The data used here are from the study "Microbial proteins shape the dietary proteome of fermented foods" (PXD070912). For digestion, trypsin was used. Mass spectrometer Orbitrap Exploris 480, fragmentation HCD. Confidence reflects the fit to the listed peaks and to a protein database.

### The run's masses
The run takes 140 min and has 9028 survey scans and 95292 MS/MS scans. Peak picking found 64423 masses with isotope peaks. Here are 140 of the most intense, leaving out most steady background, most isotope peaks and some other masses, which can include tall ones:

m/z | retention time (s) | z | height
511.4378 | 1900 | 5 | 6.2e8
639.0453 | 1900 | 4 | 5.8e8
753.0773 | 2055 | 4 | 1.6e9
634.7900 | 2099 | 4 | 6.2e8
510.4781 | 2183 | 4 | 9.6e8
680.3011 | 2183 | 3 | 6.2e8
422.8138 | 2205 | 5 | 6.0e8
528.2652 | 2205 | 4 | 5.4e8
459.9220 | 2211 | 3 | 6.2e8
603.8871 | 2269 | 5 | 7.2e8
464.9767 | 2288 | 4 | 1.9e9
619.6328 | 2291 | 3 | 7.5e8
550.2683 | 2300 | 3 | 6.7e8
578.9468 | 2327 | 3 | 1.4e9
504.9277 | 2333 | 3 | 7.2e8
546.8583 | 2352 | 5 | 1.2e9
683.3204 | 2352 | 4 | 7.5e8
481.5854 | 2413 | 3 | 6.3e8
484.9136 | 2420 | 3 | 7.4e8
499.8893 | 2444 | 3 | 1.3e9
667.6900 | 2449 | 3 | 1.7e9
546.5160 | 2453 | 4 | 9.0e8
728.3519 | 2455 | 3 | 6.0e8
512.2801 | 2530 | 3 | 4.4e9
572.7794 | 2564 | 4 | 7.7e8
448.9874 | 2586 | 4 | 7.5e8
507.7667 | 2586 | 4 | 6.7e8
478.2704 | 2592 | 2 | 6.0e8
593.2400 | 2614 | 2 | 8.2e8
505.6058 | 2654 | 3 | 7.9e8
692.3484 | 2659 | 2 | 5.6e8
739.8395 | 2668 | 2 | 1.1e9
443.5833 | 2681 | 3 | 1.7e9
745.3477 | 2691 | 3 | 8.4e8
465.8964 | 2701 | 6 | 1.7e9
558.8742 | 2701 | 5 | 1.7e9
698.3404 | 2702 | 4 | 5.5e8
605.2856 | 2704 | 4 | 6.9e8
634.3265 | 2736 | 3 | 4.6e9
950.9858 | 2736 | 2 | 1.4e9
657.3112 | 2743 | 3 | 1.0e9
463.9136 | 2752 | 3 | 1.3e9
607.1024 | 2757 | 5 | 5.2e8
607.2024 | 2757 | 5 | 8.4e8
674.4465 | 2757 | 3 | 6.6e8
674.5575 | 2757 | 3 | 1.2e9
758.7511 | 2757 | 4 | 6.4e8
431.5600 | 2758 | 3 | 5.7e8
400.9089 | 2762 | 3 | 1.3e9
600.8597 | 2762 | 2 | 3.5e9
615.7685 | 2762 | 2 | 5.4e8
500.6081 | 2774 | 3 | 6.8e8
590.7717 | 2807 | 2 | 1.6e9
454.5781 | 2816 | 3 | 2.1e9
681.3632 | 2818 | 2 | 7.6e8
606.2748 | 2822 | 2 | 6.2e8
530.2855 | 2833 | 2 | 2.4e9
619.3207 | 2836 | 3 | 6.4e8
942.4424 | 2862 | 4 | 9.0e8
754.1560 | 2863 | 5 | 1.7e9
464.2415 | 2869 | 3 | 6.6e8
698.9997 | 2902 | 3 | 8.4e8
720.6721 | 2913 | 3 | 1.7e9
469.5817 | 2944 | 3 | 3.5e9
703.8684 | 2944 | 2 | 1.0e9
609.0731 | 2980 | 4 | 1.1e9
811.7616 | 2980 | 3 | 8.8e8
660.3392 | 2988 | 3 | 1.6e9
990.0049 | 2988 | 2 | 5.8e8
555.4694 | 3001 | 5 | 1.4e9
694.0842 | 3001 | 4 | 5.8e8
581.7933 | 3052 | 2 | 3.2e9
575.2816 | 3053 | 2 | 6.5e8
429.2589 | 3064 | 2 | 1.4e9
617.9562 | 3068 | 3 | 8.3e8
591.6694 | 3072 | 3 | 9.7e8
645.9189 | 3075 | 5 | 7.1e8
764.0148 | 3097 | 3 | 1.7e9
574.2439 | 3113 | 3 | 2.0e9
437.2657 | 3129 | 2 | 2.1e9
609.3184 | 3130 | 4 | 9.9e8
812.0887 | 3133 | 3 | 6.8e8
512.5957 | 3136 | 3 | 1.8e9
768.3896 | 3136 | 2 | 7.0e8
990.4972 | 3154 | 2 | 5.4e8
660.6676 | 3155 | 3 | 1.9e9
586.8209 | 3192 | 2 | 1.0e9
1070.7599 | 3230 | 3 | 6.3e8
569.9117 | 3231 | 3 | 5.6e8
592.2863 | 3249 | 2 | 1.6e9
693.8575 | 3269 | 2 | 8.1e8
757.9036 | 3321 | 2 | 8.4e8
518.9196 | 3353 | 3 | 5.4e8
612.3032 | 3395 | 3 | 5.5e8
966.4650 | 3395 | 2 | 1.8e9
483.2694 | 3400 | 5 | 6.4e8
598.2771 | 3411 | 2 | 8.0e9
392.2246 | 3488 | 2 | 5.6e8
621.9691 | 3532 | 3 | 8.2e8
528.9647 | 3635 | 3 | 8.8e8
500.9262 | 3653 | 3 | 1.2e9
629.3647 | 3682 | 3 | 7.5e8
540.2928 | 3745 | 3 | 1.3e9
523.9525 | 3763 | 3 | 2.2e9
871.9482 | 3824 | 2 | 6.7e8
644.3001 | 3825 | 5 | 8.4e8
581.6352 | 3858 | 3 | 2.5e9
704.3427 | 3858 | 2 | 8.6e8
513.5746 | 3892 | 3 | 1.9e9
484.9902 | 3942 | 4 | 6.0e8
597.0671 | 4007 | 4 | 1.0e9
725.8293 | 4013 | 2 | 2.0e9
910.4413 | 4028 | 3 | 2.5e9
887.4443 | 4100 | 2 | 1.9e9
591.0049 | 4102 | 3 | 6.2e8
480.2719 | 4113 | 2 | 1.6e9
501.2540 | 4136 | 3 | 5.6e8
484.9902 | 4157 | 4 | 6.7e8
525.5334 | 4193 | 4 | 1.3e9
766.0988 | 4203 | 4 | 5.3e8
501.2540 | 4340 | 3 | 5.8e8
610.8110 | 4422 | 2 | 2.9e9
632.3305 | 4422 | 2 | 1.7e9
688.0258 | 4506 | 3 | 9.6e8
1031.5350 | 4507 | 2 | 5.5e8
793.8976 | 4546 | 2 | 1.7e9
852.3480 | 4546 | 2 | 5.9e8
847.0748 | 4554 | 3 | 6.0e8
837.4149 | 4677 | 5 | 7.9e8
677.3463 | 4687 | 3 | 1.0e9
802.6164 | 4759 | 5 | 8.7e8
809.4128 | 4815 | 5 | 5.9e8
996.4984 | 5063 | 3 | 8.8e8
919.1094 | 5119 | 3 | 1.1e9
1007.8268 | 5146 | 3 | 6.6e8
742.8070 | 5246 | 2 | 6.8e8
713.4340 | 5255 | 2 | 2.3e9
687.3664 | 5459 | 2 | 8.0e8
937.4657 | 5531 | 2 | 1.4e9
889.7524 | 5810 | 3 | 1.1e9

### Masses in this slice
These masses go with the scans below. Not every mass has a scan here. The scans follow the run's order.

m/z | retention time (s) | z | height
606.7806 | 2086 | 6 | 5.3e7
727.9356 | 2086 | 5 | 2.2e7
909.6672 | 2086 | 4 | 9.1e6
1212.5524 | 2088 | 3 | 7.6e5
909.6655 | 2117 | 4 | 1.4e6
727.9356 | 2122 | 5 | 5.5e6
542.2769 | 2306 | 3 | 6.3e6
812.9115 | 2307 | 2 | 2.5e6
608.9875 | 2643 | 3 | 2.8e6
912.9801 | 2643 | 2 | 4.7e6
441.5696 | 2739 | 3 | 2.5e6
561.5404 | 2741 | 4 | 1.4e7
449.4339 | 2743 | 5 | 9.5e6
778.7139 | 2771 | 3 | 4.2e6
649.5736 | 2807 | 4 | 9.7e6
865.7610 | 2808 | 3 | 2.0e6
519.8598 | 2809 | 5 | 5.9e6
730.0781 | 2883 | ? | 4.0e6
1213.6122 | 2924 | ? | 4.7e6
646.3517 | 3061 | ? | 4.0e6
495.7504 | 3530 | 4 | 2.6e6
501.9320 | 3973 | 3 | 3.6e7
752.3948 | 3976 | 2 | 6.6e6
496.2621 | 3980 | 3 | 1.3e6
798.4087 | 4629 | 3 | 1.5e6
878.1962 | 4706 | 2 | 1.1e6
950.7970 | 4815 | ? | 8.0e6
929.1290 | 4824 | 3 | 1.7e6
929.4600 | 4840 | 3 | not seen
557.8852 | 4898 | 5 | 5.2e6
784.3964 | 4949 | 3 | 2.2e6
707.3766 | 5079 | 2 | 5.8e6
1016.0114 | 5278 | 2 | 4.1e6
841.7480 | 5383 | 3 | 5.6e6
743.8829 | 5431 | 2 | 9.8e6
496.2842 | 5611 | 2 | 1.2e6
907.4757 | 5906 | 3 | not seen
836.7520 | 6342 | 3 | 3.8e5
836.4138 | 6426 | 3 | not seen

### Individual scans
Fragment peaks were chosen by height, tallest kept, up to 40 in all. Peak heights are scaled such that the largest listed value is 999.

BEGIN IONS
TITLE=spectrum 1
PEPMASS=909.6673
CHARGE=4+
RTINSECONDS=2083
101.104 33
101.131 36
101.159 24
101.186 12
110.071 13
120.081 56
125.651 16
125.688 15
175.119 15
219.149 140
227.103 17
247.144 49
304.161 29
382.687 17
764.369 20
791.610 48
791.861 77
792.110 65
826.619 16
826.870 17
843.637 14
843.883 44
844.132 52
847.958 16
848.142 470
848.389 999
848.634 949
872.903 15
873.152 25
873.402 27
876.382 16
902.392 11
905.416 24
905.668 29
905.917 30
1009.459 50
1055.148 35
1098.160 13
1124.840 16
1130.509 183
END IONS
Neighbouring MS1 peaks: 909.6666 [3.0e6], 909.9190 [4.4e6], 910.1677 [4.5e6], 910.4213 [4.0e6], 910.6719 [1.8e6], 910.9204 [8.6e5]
Top hit: FVPEHGEQQHEEEEREREHPQPHPPHEER
Assignment confidence: 90%
Interpreted peaks:
* 175.119 = y1 +R
* 304.161 = y2 +E
* 764.369 = y6
* 382.687 = y6++
* 1009.459 = y24+++
* 1055.148 = y25+++ +H
* 1098.160 = y26+++ +E
* 1130.509 = y27+++ +P
* 872.903 = y28++++ +V
* 247.144 = b2 +FV
* 219.149 = a2
* 905.416 = precursor-NH3++++
* 110.071 = imm. H
* 120.081 = imm. F
* 873.152 = y28++++ iso1
* 873.402 = y28++++ iso2
* 905.668 = precursor-NH3++++ iso1
* 905.917 = precursor-NH3++++ iso2

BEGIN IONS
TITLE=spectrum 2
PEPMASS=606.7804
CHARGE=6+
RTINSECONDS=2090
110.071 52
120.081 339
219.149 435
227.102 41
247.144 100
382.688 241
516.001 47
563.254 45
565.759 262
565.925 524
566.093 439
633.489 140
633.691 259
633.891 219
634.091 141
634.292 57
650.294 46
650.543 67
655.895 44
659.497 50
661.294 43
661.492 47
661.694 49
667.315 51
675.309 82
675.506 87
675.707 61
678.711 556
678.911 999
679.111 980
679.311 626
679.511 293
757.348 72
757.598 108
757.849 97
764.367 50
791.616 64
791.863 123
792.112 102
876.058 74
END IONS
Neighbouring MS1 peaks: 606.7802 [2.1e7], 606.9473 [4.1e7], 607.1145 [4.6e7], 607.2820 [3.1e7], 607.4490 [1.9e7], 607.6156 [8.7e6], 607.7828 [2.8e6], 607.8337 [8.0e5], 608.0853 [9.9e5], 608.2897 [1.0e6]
Same neutral mass as scan 1, in a different charge state and at about the same time. Shared peaks include scan 1's b2, y6 and y6++.
Top hit: FVPEHGEQQHEEEEREREHPQPHPPHEER
Assignment confidence: 60%
Interpreted peaks:
* 764.367 = y6
* 382.688 = y6++
* 565.759 = y27^6
* 247.144 = b2 +FV
* 667.315 = b6
* 650.294 = y5-NH3
* 219.149 = a2
* 110.071 = imm. H
* 120.081 = imm. F
* 565.925 = y27^6 iso1
* 566.093 = y27^6 iso2

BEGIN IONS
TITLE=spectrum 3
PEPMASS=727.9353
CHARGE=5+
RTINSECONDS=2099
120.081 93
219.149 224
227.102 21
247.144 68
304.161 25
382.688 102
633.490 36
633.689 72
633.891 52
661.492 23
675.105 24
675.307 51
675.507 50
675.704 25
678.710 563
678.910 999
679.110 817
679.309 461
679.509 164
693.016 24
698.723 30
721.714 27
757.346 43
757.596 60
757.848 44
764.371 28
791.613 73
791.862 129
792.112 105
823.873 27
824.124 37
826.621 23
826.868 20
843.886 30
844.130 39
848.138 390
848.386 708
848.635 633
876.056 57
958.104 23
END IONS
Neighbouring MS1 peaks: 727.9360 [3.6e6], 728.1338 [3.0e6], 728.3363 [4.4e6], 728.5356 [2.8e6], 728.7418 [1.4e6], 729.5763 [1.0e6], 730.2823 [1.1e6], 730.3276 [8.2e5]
The same neutral mass as scan 1, at another charge and at about the same time. Recurring here: scan 1's b2, y2, y6 and y6++.
Top hit: FVPEHGEQQHEEEEREREHPQPHPPHEER
Assignment confidence: 60%
Interpreted peaks:
* 304.161 = y2 +ER
* 764.371 = y6
* 382.688 = y6++
* 678.710 = y27^5
* 247.144 = b2 +FV
* 958.104 = b23+++
* 219.149 = a2
* 120.081 = imm. F
* 678.910 = y27^5 iso1
* 679.110 = y27^5 iso2
* 679.309 = y27^5 iso3

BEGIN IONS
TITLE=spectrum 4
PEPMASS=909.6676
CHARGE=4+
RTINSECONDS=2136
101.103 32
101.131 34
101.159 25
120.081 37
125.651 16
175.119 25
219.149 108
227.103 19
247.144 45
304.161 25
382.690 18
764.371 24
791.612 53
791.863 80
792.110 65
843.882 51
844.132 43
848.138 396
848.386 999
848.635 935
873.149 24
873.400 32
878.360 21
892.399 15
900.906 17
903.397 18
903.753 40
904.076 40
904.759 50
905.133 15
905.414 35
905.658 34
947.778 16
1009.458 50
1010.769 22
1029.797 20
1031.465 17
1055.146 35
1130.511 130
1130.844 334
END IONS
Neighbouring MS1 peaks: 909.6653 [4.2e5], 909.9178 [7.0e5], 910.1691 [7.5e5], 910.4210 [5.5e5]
The same precursor as scan 1. Recurring here: that scan's b2, y1, y2, y6, y6++, y24+++, y25+++ and y27+++.
Top hit: FVPEHGEQQHEEEEREREHPQPHPPHEER
Assignment confidence: 90%
Interpreted peaks:
* 175.119 = y1 +R
* 304.161 = y2 +E
* 764.371 = y6
* 382.690 = y6++
* 904.759 = y21+++
* 1009.458 = y24+++ +GEQ
* 1055.146 = y25+++ +H
* 1130.511 = y27+++ +PE
* 848.138 = y27++++
* 247.144 = b2 +FV
* 219.149 = a2
* 905.414 = precursor-NH3++++
* 120.081 = imm. F
* 848.386 = y27++++ iso1
* 848.635 = y27++++ iso2
* 905.658 = precursor-NH3++++ iso1
* 1130.844 = y27+++ iso1

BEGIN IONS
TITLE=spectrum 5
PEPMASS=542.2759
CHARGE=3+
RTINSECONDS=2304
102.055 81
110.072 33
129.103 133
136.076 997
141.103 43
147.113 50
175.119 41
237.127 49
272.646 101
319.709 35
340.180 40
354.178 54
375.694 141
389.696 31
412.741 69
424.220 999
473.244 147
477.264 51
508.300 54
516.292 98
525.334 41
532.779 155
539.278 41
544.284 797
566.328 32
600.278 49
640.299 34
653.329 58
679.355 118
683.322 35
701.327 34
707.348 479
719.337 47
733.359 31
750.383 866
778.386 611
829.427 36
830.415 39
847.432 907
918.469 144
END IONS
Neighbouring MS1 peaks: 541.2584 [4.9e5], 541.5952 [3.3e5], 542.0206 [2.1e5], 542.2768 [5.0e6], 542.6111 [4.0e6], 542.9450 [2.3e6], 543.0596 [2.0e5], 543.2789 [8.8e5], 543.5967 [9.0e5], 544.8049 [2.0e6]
Top hit: RTSQAYAPPNYQTK
Assignment confidence: 99%
Interpreted peaks:
* 147.113 = y1 +K
* 539.278 = y4 +YQT
* 653.329 = y5 +N
* 750.383 = y6 +P
* 375.694 = y6++
* 847.432 = y7 +P
* 424.220 = y7++
* 918.469 = y8 +A
* 473.244 = b4
* 237.127 = b4++
* 544.284 = b5 +A
* 272.646 = b5++
* 707.348 = b6 +Y
* 354.178 = b6++
* 778.386 = b7 +A
* 389.696 = b7++
* 129.103 = y1-H2O
* 733.359 = y6-NH3
* 829.427 = y7-H2O
* 516.292 = a5
* 679.355 = a6
* 600.278 = internal PPNYQ
* 701.327 = internal PPNYQT
* 136.076 = imm. Y

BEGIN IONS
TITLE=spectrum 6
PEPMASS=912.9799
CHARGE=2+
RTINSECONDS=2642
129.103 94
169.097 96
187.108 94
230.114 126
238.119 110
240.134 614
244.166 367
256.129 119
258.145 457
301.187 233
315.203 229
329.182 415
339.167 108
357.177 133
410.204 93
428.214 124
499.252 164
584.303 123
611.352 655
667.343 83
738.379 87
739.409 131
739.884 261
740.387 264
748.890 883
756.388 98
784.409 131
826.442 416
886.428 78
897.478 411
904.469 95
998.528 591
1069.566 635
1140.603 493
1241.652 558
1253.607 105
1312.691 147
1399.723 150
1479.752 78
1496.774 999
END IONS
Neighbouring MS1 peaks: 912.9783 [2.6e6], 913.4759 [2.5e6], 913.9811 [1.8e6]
Top hit: VSAAPSATAATASQPAQAPK
Assignment confidence: 99%
Interpreted peaks:
* 244.166 = y2 +PK
* 315.203 = y3 +A
* 611.352 = y6 +PAQ
* 739.409 = y7 +Q
* 826.442 = y8 +S
* 897.478 = y9 +A
* 998.528 = y10 +T
* 1069.566 = y11 +A
* 1140.603 = y12 +A
* 1241.652 = y13 +T
* 1312.691 = y14 +A
* 1399.723 = y15 +S
* 1496.774 = y16 +P
* 748.890 = y16++
* 784.409 = y17++ +A
* 187.108 = b2 +VS
* 258.145 = b3 +A
* 329.182 = b4 +A
* 584.303 = b7 +PSA
* 756.388 = b9 +TA
* 129.103 = y1-H2O
* 1479.752 = y16-NH3
* 739.884 = y16-H2O++
* 169.097 = b2-H2O
* 240.134 = b3-H2O
* 667.343 = b8-H2O
* 738.379 = b9-H2O
* 301.187 = a4
* 904.469 = precursor-NH3++
* 230.114 = internal SAA
* 238.119 = internal APS-H2O
* 256.129 = internal APS
* 357.177 = internal PSAT
* 428.214 = internal PSATA
* 499.252 = internal PSATAA
* 740.387 = y16-H2O++ iso1

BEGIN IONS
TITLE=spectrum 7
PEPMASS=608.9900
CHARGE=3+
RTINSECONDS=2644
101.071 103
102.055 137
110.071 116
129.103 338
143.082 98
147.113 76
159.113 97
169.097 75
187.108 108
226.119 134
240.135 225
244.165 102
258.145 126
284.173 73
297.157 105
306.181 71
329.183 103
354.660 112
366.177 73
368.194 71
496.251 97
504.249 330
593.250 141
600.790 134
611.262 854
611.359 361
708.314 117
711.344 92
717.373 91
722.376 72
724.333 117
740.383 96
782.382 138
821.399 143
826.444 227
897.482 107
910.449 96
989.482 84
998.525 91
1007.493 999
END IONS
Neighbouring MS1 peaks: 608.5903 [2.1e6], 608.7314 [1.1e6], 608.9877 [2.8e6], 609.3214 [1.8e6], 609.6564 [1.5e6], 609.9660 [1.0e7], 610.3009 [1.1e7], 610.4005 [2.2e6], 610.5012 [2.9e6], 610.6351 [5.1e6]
Same neutral mass as scan 6, at another charge and at about the same time. The peaks in common include scan 6's b2, b3, b4, y2, y6, y8, y9 and y10.
Top hit: VSAAPSATAATASQPAQAPK
Assignment confidence: 90%
Interpreted peaks:
* 147.113 = y1 +K
* 244.165 = y2 +P
* 611.359 = y6
* 306.181 = y6++
* 826.444 = y8 +SQ
* 897.482 = y9 +A
* 998.525 = y10 +T
* 187.108 = b2 +VS
* 258.145 = b3 +A
* 329.183 = b4 +A
* 129.103 = y1-H2O
* 722.376 = y7-NH3
* 740.383 = y16-NH3++
* 169.097 = b2-H2O
* 240.135 = b3-H2O
* 159.113 = a2
* 297.157 = internal QPA
* 368.194 = internal PAQA
* 101.071 = imm. Q
Apparently also in the isolation window: EHVMNPLPQATNPDHK/3 at m/z 609.97, with y2 284.173, b3 366.177, y4 496.251, b5 611.262, b6 708.314, y6 711.344, y7 782.382, b7 821.399, y9 1007.493

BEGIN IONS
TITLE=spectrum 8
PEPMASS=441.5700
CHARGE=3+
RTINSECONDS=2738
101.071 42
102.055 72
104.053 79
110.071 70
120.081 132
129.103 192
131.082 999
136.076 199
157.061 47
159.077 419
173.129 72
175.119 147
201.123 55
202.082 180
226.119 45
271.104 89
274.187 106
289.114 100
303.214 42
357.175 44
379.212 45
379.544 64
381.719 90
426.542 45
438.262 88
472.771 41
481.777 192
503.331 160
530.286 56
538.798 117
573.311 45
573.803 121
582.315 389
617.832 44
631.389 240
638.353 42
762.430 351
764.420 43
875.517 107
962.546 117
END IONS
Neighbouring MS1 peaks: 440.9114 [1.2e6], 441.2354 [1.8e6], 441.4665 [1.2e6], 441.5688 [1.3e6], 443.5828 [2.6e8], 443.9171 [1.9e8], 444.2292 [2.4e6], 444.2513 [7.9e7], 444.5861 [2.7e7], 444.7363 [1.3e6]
Top hit: SASNSLMQSLKR selected as M+1
Assignment confidence: 99%
Interpreted peaks:
* 175.119 = y1 +R
* 303.214 = y2 +K
* 503.331 = y4 +SL
* 631.389 = y5 +Q
* 762.430 = y6 +M
* 381.719 = y6++
* 875.517 = y7 +L
* 438.262 = y7++
* 962.546 = y8 +S
* 481.777 = y8++
* 538.798 = y9++ +N
* 582.315 = y10++ +S
* 617.832 = y11++ +A
* 159.077 = b2 +SA
* 472.771 = y8-H2O++
* 530.286 = y9-NH3++
* 573.311 = y10-H2O++
* 573.803 = y10-NH3++
* 131.082 = a2
* 173.129 = internal SL-CO
* 201.123 = internal SL
* 202.082 = internal SN
* 271.104 = internal SNS-H2O
* 289.114 = internal SNS
* 101.071 = imm. Q
* 104.053 = imm. M

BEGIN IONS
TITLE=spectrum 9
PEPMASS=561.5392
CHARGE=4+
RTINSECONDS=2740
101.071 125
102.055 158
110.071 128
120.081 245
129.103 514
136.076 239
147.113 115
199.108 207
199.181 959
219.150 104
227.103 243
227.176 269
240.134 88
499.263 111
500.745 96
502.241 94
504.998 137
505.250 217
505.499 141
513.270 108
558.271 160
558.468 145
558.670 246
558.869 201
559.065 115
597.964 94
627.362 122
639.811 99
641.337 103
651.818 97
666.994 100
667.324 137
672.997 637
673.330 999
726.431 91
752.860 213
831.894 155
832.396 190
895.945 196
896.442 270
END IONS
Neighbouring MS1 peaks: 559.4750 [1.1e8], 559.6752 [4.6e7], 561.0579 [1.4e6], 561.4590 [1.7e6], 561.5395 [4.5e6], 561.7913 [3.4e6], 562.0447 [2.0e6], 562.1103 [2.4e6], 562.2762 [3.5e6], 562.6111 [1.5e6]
Top hit: LLPEKGTPEYEEMVKSHQK
Assignment confidence: 99%
Interpreted peaks:
* 147.113 = y1 +K
* 499.263 = y4 +SHQ
* 627.362 = y5 +K
* 726.431 = y6 +V
* 639.811 = y10++
* 752.860 = y12++ +PE
* 502.241 = y12+++
* 831.894 = y14++ +GT
* 895.945 = y15++ +K
* 672.997 = y17+++ +PE
* 504.998 = y17++++
* 227.176 = b2 +LL
* 129.103 = y1-H2O
* 199.181 = a2
* 199.108 = internal TP
* 227.103 = internal PE
* 513.270 = internal PEKGT
* 101.071 = imm. Q
* 102.055 = imm. E
* 110.071 = imm. H
* 136.076 = imm. Y
* 505.250 = y17++++ iso1
* 505.499 = y17++++ iso2
* 673.330 = y17+++ iso1
* 832.396 = y14++ iso1
* 896.442 = y15++ iso1

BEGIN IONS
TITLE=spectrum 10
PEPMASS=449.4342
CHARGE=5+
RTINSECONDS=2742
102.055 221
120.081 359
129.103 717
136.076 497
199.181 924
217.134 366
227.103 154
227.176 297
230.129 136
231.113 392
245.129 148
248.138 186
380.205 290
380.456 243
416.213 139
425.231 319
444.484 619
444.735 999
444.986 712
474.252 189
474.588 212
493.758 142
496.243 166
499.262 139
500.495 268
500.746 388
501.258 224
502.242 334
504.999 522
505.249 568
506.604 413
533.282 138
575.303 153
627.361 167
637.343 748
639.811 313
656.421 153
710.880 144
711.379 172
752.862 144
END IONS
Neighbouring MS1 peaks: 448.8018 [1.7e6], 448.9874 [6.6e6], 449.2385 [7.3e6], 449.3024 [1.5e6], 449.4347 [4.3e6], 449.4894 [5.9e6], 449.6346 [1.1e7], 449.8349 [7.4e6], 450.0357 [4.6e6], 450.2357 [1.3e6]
Same neutral mass as scan 9, at another charge and at about the same time. Recurring here: that scan's b2, y4, y5, y10++, y12++ and y12+++.
Top hit: LLPEKGTPEYEEMVKSHQK
Assignment confidence: 90%
Interpreted peaks:
* 499.262 = y4
* 627.361 = y5 +K
* 493.758 = y8++ +EMV
* 639.811 = y10++ +YE
* 752.862 = y12++ +PE
* 502.242 = y12+++
* 227.176 = b2 +LL
* 129.103 = y1-H2O
* 199.181 = a2
* 416.213 = internal EKGT
* 102.055 = imm. E
* 136.076 = imm. Y

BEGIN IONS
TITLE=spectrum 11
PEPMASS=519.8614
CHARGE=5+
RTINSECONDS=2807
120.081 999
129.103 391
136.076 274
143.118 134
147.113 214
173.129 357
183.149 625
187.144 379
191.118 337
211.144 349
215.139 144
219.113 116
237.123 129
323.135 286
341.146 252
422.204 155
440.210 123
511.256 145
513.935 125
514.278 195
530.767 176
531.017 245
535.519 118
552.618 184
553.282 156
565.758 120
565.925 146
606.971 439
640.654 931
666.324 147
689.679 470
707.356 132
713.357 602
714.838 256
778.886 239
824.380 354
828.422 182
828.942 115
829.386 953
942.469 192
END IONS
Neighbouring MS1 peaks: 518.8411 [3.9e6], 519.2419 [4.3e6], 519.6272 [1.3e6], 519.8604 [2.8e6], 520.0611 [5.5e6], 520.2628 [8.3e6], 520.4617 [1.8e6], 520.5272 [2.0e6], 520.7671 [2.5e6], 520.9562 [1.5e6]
Top hit: EGATVAFTYVKGHEDRDKDDTLK
Assignment confidence: 90%
Interpreted peaks:
* 147.113 = y1 +K
* 553.282 = y9++
* 714.838 = y12++ +GHE
* 778.886 = y13++ +K
* 828.422 = y14++ +V
* 552.618 = y14+++
* 606.971 = y15+++ +Y
* 640.654 = y16+++ +T
* 689.679 = y17+++ +F
* 713.357 = y18+++ +A
* 129.103 = y1-H2O
* 341.146 = b4-H2O
* 440.210 = b5-H2O
* 511.256 = b6-H2O
* 187.144 = internal TL-CO
* 191.118 = internal AF-CO
* 215.139 = internal TL
* 219.113 = internal AF
* 120.081 = imm. F
* 136.076 = imm. Y

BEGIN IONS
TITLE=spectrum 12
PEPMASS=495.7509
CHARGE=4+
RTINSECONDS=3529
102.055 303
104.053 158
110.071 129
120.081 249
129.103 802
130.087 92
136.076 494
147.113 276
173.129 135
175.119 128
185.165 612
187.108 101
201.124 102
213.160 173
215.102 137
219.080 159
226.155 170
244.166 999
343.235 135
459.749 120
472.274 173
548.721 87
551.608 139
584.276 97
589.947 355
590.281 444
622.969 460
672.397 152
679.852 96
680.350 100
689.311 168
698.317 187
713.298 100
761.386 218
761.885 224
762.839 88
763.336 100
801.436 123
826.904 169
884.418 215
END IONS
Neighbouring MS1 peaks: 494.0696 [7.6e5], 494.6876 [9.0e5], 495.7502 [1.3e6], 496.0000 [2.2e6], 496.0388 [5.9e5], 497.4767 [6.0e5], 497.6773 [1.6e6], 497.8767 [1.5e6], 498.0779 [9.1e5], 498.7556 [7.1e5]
Top hit: LVDMYKEHYESIEVPK
Assignment confidence: 99%
Interpreted peaks:
* 147.113 = y1 +K
* 244.166 = y2 +P
* 343.235 = y3 +V
* 472.274 = y4 +E
* 672.397 = y6 +SI
* 801.436 = y7 +E
* 679.852 = y11++
* 761.386 = y12++ +Y
* 826.904 = y13++ +M
* 551.608 = y13+++
* 884.418 = y14++ +D
* 589.947 = y14+++
* 622.969 = y15+++ +V
* 213.160 = b2 +LV
* 590.281 = b9++
* 698.317 = b11++ +ES
* 129.103 = y1-H2O
* 130.087 = y1-NH3
* 226.155 = y2-H2O
* 689.311 = b11-H2O++
* 185.165 = a2
* 173.129 = internal SI-CO
* 187.108 = internal VD-CO
* 201.124 = internal SI
* 215.102 = internal VD
* 102.055 = imm. E
* 104.053 = imm. M
* 110.071 = imm. H
* 136.076 = imm. Y
* 680.350 = y11++ iso1
* 761.885 = y12++ iso1

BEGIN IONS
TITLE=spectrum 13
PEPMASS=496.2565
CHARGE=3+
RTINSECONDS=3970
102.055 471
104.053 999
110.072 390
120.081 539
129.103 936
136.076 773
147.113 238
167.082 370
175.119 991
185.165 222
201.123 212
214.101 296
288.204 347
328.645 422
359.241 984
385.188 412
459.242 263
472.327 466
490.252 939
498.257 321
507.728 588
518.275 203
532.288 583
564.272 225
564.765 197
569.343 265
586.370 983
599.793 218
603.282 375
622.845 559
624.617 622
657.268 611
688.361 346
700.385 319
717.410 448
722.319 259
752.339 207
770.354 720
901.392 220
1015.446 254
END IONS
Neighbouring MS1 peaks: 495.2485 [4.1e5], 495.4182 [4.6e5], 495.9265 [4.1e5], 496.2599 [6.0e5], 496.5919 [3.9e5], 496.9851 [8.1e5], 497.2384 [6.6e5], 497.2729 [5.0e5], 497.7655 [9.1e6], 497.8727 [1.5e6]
Top hit: [Gln->pyro-Glu]-QMERELMNLAIR
Assignment confidence: 99%
Interpreted peaks:
* 175.119 = y1 +R
* 288.204 = y2 +I
* 359.241 = y3 +A
* 472.327 = y4 +L
* 586.370 = y5 +N
* 717.410 = y6 +M
* 622.845 = y10++
* 688.361 = y11++ +M
* 657.268 = b5
* 770.354 = b6 +L
* 901.392 = b7 +M
* 1015.446 = b8 +N
* 564.765 = b9++ +L
* 569.343 = y5-NH3
* 700.385 = y6-NH3
* 752.339 = b6-H2O
* 490.252 = precursor-H2O+++
* 102.055 = imm. E
* 104.053 = imm. M

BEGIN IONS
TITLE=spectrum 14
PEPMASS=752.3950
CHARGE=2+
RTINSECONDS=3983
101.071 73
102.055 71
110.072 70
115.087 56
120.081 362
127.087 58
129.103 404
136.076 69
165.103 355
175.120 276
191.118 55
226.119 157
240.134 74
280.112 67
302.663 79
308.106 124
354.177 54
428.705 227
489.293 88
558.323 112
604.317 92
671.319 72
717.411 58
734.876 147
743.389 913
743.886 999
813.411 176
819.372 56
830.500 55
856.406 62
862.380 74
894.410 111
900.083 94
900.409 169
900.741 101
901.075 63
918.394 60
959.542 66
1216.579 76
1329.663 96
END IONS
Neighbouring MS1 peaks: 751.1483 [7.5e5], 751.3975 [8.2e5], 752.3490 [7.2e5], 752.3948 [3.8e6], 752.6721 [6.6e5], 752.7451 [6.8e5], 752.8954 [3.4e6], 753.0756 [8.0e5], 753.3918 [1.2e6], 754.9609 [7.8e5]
Top hit: QMERELMNLAIR
Assignment confidence: 99%
Interpreted peaks:
* 175.120 = y1 +R
* 717.411 = y6
* 830.500 = y7 +L
* 959.542 = y8 +E
* 558.323 = y9++ +R
* 1216.579 = b10
* 1329.663 = b11 +I
* 900.409 = b7-H2O
* 101.071 = a1
* 743.389 = precursor-H2O++
* 743.886 = precursor-NH3++
* 102.055 = imm. E

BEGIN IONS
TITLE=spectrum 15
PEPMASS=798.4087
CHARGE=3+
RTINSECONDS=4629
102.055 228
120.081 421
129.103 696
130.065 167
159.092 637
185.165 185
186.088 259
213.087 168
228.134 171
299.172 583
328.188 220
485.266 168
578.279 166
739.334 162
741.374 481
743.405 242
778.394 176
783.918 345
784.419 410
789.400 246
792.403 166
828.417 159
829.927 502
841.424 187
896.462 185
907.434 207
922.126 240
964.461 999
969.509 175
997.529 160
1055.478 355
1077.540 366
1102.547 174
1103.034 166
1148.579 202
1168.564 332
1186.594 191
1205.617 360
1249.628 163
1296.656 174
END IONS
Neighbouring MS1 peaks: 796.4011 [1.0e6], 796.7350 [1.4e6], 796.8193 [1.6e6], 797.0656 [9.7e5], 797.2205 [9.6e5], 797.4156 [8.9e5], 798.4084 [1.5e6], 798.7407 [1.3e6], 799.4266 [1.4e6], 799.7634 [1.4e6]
Top hit: PQKEGTGSIVFTAIGETVSSAGEK
Assignment confidence: 90%
Interpreted peaks:
* 578.279 = y6
* 778.394 = y8 +TV
* 907.434 = y9 +E
* 964.461 = y10 +G
* 1077.540 = y11 +I
* 1148.579 = y12 +A
* 1249.628 = y13 +T
* 997.529 = b10
* 129.103 = y1-H2O
* 792.403 = precursor-H2O+++
* 102.055 = imm. E
* 120.081 = imm. F

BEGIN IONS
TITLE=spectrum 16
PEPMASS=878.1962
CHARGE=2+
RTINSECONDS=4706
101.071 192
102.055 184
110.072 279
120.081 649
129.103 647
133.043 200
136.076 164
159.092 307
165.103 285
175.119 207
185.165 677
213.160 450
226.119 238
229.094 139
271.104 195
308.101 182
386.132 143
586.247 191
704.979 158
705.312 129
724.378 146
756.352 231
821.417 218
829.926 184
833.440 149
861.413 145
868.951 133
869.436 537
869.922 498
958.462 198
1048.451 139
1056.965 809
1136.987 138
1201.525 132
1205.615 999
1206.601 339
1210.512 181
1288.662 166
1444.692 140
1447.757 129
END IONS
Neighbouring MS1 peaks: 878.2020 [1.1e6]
Top hit: unidentified

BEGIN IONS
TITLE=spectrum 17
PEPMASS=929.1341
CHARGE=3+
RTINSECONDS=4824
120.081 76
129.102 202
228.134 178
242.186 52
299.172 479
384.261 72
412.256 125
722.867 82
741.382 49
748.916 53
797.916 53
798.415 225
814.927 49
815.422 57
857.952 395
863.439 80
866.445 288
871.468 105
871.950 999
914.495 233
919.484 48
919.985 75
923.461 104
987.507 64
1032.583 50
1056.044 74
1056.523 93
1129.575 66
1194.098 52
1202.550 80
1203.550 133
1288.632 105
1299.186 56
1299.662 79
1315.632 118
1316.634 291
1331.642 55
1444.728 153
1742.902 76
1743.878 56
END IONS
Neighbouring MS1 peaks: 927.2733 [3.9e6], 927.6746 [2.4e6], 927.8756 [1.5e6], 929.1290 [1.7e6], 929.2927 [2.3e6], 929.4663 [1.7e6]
Top hit: STPIEFHSFQDVHDLYEGGIKLPR
Assignment confidence: 90%
Interpreted peaks:
* 1032.583 = y9
* 748.916 = y13++
* 987.507 = y17++
* 1056.044 = y18++ +H
* 1129.575 = y19++ +F
* 1194.098 = y20++ +E
* 1299.186 = y22++ +PI
* 866.445 = y22+++
* 797.916 = y14-NH3++
* 923.461 = precursor-NH3+++
* 120.081 = imm. F

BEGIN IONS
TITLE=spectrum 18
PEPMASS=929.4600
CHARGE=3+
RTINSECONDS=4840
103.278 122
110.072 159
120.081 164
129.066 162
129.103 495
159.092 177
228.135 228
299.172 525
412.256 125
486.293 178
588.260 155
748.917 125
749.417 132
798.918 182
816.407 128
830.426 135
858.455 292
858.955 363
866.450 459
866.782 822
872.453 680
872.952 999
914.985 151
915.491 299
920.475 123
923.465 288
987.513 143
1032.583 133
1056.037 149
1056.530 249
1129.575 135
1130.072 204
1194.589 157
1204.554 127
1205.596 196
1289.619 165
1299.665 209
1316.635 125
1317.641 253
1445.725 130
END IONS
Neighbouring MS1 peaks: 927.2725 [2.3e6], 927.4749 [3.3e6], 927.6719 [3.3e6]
Top hit: STPIEFHSFQ[Deamidated]DVHDLYEGGIKLPR
Assignment confidence: 35%
Other candidates: STPIEFHSFQDVHDLYEGGIKLPR selected as M+1 - 10%
Interpreted peaks (best match):
* 1032.583 = y9
* 748.917 = y13++
* 1056.530 = y18++
* 1130.072 = y19++ +F
* 1194.589 = y20++ +E
* 1299.665 = y22++ +PI
* 923.465 = precursor-H2O+++
* 110.072 = imm. H
* 120.081 = imm. F
* 749.417 = y13++ iso1

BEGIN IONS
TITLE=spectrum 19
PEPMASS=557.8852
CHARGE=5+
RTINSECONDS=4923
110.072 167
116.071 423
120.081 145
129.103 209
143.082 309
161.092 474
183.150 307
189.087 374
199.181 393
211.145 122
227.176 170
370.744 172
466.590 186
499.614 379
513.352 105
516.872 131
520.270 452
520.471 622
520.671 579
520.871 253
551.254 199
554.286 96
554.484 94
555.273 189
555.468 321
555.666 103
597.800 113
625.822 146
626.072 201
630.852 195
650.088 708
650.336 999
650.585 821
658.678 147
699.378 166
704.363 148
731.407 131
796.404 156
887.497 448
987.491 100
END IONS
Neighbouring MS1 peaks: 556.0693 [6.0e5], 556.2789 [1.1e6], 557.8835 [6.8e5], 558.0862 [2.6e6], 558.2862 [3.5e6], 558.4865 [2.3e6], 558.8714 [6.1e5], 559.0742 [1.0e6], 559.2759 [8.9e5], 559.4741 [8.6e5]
Top hit: STPIEFHSFQDVHDLYEGGIKLPR
Assignment confidence: 90%
Interpreted peaks:
* 513.352 = y4
* 370.744 = y7++ +GGI
* 630.852 = y11++
* 699.378 = y12++ +H
* 466.590 = y12+++
* 499.614 = y13+++ +V
* 658.678 = y17+++
* 704.363 = y18+++ +H
* 796.404 = y20+++ +EF
* 520.270 = y22^5 +PI
* 189.087 = b2 +ST
* 161.092 = a2
* 554.286 = precursor-H2O^5
* 554.484 = precursor-NH3^5
* 110.072 = imm. H
* 120.081 = imm. F
* 520.471 = y22^5 iso1
* 520.671 = y22^5 iso2
* 520.871 = y22^5 iso3

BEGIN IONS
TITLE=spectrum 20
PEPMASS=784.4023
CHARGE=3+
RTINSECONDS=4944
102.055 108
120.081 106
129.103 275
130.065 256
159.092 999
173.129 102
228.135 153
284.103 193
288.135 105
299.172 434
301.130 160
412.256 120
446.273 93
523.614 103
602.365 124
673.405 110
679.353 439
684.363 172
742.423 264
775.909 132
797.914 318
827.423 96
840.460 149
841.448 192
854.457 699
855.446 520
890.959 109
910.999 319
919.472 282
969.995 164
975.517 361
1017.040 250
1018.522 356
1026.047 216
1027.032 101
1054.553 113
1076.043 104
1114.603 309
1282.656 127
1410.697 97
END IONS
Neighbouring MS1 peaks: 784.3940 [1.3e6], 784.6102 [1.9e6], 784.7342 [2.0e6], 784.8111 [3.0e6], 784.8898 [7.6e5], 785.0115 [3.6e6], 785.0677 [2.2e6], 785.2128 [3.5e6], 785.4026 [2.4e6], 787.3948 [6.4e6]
Top hit: VTDPTGAGGAEIDITTVEKSFSR
Assignment confidence: 90%
Interpreted peaks:
* 1054.553 = y9
* 1282.656 = y11 +DI
* 855.446 = y16++
* 890.959 = y17++ +A
* 919.472 = y18++ +G
* 969.995 = y19++ +T
* 1018.522 = y20++ +P
* 679.353 = y20+++
* 1076.043 = y21++ +D
* 173.129 = a2
* 102.055 = imm. E
* 120.081 = imm. F

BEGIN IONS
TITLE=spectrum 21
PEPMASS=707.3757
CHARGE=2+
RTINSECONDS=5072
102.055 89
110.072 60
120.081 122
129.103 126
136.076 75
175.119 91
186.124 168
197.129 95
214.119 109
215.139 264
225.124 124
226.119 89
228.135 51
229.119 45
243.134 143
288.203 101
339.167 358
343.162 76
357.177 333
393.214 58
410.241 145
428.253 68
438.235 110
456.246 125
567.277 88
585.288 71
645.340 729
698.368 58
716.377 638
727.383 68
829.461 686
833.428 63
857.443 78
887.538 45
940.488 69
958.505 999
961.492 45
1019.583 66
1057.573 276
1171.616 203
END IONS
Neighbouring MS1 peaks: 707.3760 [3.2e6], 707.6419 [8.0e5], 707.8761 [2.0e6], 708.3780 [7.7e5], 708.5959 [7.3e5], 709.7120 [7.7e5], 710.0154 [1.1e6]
Top hit: ELNVELAPMEIR
Assignment confidence: 99%
Interpreted peaks:
* 175.119 = y1 +R
* 288.203 = y2 +I
* 645.340 = y5 +PME
* 716.377 = y6 +A
* 829.461 = y7 +L
* 958.505 = y8 +E
* 1057.573 = y9 +V
* 1171.616 = y10 +N
* 243.134 = b2 +EL
* 357.177 = b3 +N
* 456.246 = b4 +V
* 585.288 = b5 +E
* 698.368 = b6 +L
* 940.488 = y8-H2O
* 225.124 = b2-H2O
* 339.167 = b3-H2O
* 438.235 = b4-H2O
* 567.277 = b5-H2O
* 102.055 = a1
* 215.139 = a2
* 428.253 = a4
* 186.124 = internal NV-CO
* 214.119 = internal NV
* 228.135 = internal LN
* 229.119 = internal VE
* 343.162 = internal NVE

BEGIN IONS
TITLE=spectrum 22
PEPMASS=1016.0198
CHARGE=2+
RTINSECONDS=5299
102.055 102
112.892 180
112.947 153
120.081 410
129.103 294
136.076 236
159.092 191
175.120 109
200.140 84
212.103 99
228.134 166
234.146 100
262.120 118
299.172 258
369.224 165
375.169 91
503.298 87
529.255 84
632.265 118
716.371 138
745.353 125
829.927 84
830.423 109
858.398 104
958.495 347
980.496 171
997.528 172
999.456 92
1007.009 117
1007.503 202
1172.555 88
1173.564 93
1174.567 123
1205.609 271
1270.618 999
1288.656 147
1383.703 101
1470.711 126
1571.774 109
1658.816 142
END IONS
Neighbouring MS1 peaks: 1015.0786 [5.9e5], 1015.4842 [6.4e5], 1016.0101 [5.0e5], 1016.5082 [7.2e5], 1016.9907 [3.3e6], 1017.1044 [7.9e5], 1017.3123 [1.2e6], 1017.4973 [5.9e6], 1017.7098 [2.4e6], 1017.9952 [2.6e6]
Top hit: none found
Several fragments fit a peptide of similar m/z: NPYSTSIPIC[Carbamidomethyl]EINYSFK/2 at m/z 1016.99, with b2 212.103, b3 375.169, y9 1173.564, y10 1270.618, y11 1383.703, y13 1571.774, y14 1658.816

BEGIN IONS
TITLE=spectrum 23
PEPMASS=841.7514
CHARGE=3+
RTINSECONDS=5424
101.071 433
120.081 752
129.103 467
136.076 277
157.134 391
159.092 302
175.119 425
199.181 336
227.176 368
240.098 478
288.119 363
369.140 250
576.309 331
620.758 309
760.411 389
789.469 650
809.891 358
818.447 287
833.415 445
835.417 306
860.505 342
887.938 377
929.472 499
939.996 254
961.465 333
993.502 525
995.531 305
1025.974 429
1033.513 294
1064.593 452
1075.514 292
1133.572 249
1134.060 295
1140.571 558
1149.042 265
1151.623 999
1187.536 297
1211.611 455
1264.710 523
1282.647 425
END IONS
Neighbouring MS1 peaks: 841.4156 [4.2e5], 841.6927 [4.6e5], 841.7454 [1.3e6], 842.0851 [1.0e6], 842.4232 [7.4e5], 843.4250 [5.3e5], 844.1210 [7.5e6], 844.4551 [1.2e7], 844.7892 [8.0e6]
Top hit: LLFVEM[Oxidation]GVGYDLHGQDITAAAMR
Assignment confidence: 90%
Interpreted peaks:
* 175.119 = y1 +R
* 1033.513 = y10
* 809.891 = y15++
* 887.938 = y17++ +GV
* 961.465 = y18++ +M[Oxidation]
* 1025.974 = y19++ +E
* 1075.514 = y20++ +V
* 1149.042 = y21++ +F
* 227.176 = b2 +LL
* 199.181 = a2
* 101.071 = imm. Q
* 120.081 = imm. F
* 136.076 = imm. Y

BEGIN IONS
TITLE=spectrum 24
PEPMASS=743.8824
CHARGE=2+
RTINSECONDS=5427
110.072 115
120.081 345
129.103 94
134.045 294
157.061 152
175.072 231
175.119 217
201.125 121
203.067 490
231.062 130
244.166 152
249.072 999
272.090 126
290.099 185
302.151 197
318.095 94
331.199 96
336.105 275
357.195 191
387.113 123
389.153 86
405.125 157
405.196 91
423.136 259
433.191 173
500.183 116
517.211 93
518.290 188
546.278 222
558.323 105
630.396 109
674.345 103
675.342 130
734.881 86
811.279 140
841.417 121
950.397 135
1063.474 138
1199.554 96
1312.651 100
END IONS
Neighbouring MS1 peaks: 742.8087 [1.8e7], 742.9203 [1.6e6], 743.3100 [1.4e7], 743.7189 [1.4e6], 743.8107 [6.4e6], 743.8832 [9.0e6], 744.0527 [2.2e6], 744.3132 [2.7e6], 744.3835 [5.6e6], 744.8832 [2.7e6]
Relative to scan 14, the neutral mass is about 17.03 Da lighter. Shared peaks include scan 14's y1 and y9++. Moved by the same mass: that scan's b10 to 1199.554, b11 to 1312.651.
Top hit: [Gln->pyro-Glu]-QMERELMNLAIR
Assignment confidence: 90%
Interpreted peaks:
* 175.119 = y1 +R
* 558.323 = y9++
* 1199.554 = b10
* 1312.651 = b11 +I
* 734.881 = precursor-H2O++
Apparently also in the isolation window: FGPMIQC[Carbamidomethyl]DLSSDD/2 at m/z 742.81, with y1 134.045, y2 249.072, b3 302.151, y3 336.105, y4 423.136, b4 433.191, b5 546.278, y7 811.279

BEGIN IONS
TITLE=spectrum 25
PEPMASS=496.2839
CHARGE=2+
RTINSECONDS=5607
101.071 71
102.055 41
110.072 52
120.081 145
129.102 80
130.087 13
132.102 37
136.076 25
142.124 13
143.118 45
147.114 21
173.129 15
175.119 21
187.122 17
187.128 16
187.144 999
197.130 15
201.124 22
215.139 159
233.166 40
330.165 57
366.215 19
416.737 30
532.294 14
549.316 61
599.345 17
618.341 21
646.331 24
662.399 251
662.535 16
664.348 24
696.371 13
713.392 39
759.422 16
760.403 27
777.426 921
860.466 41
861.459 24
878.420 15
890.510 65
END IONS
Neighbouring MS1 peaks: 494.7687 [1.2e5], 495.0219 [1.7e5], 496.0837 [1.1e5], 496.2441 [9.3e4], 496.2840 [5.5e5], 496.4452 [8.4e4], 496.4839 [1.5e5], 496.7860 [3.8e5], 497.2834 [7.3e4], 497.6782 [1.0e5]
Top hit: TLDIRNFL
Assignment confidence: 99%
Interpreted peaks:
* 132.102 = y1 +L
* 549.316 = y4 +RNF
* 662.399 = y5 +I
* 777.426 = y6 +D
* 890.510 = y7 +L
* 215.139 = b2 +TL
* 330.165 = b3 +D
* 599.345 = b5 +IR
* 713.392 = b6 +N
* 860.466 = b7 +F
* 532.294 = y4-NH3
* 759.422 = y6-H2O
* 760.403 = y6-NH3
* 197.130 = b2-H2O
* 696.371 = b6-NH3
* 187.144 = a2
* 120.081 = imm. F

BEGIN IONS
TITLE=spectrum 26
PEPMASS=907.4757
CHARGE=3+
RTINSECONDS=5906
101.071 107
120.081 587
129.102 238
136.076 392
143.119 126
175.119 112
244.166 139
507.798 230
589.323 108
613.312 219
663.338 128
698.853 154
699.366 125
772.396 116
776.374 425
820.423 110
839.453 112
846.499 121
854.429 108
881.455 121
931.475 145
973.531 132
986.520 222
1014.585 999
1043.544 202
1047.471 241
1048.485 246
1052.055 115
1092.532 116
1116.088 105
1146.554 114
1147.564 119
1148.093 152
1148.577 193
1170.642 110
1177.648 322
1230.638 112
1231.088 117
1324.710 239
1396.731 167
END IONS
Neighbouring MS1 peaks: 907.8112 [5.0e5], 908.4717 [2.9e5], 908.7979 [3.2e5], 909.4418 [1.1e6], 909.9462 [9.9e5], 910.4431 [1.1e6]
Top hit: VHNYVYPIGPGGAAFYPATVVVDSVK
Assignment confidence: 90%
Interpreted peaks:
* 846.499 = y8
* 1014.585 = y10 +PA
* 507.798 = y10++
* 1177.648 = y11 +Y
* 589.323 = y11++
* 1324.710 = y12 +F
* 839.453 = y17++
* 613.312 = b5
* 776.374 = b6 +Y
* 986.520 = b8 +PI
* 1043.544 = b9 +G
* 663.338 = b13++
* 698.853 = b14++ +A
* 772.396 = b15++ +F
* 129.102 = y1-H2O
* 120.081 = imm. F
* 136.076 = imm. Y

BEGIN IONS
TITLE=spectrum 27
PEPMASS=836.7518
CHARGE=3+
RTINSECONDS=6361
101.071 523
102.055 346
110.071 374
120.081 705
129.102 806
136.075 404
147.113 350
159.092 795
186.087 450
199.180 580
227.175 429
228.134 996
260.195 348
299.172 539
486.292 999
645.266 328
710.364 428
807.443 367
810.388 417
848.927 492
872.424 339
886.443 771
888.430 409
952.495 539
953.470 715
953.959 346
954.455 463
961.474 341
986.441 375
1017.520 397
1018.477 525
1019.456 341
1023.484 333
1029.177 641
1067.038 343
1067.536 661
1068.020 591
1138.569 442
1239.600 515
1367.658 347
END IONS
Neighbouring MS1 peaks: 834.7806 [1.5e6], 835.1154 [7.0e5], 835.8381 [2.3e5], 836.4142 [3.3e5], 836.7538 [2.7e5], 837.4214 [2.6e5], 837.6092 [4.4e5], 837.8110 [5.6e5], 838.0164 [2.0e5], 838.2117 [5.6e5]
Against scan 23, the neutral mass is about 15.00 Da lighter. The peaks in common include scan 23's b2. Moved by the same mass, divided by the ion's charge: that scan's y18++ to 953.959, y19++ to 1018.477, y20++ to 1068.020.
Top hit: LLFVEMGVGYDLHGQ[Deamidated]DITAAAMR
Assignment confidence: 65%
Interpreted peaks:
* 810.388 = y15++
* 953.959 = y18++ +MGV
* 1018.477 = y19++ +E
* 1068.020 = y20++ +V
* 227.175 = b2 +LL
* 888.430 = b16++
* 199.180 = a2
* 102.055 = imm. E
* 110.071 = imm. H
* 120.081 = imm. F
* 136.075 = imm. Y
* 954.455 = y18++ iso1

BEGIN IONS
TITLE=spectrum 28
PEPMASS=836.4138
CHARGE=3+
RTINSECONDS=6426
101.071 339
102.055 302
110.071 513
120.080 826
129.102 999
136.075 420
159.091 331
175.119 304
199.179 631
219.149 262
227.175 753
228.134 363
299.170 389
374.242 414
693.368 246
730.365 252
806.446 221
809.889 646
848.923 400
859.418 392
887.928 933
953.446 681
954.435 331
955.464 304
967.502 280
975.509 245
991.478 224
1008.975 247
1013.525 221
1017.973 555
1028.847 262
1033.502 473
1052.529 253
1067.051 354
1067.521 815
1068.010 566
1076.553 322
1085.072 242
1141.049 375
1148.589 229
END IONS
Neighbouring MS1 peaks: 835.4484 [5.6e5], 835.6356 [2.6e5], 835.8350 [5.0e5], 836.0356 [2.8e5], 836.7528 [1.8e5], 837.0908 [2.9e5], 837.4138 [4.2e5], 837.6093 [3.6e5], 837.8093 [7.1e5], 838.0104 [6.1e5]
Relative to scan 23, this peptide measures about 16.01 Da lighter. Shared peaks include scan 23's b2, y1, y10 and y15++. Shifted by that mass, divided by the ion's charge: that scan's y18++ to 953.446, y19++ to 1017.973, y20++ to 1067.521, y21++ to 1141.049.
Top hit: LLFVEMGVGYDLHGQDITAAAMR
Assignment confidence: 90%
Interpreted peaks:
* 175.119 = y1 +R
* 1033.502 = y10
* 809.889 = y15++
* 859.418 = y16++ +V
* 953.446 = y18++ +MG
* 1017.973 = y19++ +E
* 1067.521 = y20++ +V
* 1141.049 = y21++ +F
* 227.175 = b2 +LL
* 374.242 = b3 +F
* 887.928 = b16++
* 1008.975 = y19-H2O++
* 199.179 = a2
* 101.071 = imm. Q
* 102.055 = imm. E
* 110.071 = imm. H
* 120.080 = imm. F
* 136.075 = imm. Y

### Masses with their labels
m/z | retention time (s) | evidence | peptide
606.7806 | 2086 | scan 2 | FVPEHGEQQHEEEEREREHPQPHPPHEER (uncertain)
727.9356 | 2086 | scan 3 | FVPEHGEQQHEEEEREREHPQPHPPHEER (uncertain)
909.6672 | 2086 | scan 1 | FVPEHGEQQHEEEEREREHPQPHPPHEER
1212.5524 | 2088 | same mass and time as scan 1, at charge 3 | FVPEHGEQQHEEEEREREHPQPHPPHEER
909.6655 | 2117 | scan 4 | FVPEHGEQQHEEEEREREHPQPHPPHEER
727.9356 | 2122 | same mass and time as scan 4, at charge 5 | FVPEHGEQQHEEEEREREHPQPHPPHEER
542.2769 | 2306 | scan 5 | RTSQAYAPPNYQTK
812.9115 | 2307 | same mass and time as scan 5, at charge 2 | RTSQAYAPPNYQTK
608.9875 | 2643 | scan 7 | VSAAPSATAATASQPAQAPK
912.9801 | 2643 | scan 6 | VSAAPSATAATASQPAQAPK
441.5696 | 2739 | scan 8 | SASNSLMQSLKR selected as M+1
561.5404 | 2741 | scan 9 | LLPEKGTPEYEEMVKSHQK
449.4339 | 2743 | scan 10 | LLPEKGTPEYEEMVKSHQK
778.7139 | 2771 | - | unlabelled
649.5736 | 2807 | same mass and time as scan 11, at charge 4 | EGATVAFTYVKGHEDRDKDDTLK
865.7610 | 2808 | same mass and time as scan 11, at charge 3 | EGATVAFTYVKGHEDRDKDDTLK
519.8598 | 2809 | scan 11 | EGATVAFTYVKGHEDRDKDDTLK
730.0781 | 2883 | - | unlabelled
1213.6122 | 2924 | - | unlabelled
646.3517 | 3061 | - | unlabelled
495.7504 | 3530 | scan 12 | LVDMYKEHYESIEVPK
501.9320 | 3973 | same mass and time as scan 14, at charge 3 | QMERELMNLAIR
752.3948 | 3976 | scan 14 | QMERELMNLAIR
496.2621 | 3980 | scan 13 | [Gln->pyro-Glu]-QMERELMNLAIR
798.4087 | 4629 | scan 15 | PQKEGTGSIVFTAIGETVSSAGEK
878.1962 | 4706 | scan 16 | unlabelled
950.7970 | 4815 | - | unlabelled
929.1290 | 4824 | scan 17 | STPIEFHSFQDVHDLYEGGIKLPR
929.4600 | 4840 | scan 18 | STPIEFHSFQ[Deamidated]DVHDLYEGGIKLPR (only a guess)
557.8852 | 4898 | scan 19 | STPIEFHSFQDVHDLYEGGIKLPR
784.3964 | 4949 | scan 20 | VTDPTGAGGAEIDITTVEKSFSR
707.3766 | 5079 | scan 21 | ELNVELAPMEIR
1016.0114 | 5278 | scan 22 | unlabelled
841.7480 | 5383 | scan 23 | LLFVEM[Oxidation]GVGYDLHGQDITAAAMR
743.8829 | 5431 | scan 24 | [Gln->pyro-Glu]-QMERELMNLAIR
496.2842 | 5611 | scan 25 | TLDIRNFL
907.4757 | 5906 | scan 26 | VHNYVYPIGPGGAAFYPATVVVDSVK
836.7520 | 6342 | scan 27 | LLFVEMGVGYDLHGQ[Deamidated]DITAAAMR (uncertain)
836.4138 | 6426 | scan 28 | LLFVEMGVGYDLHGQDITAAAMR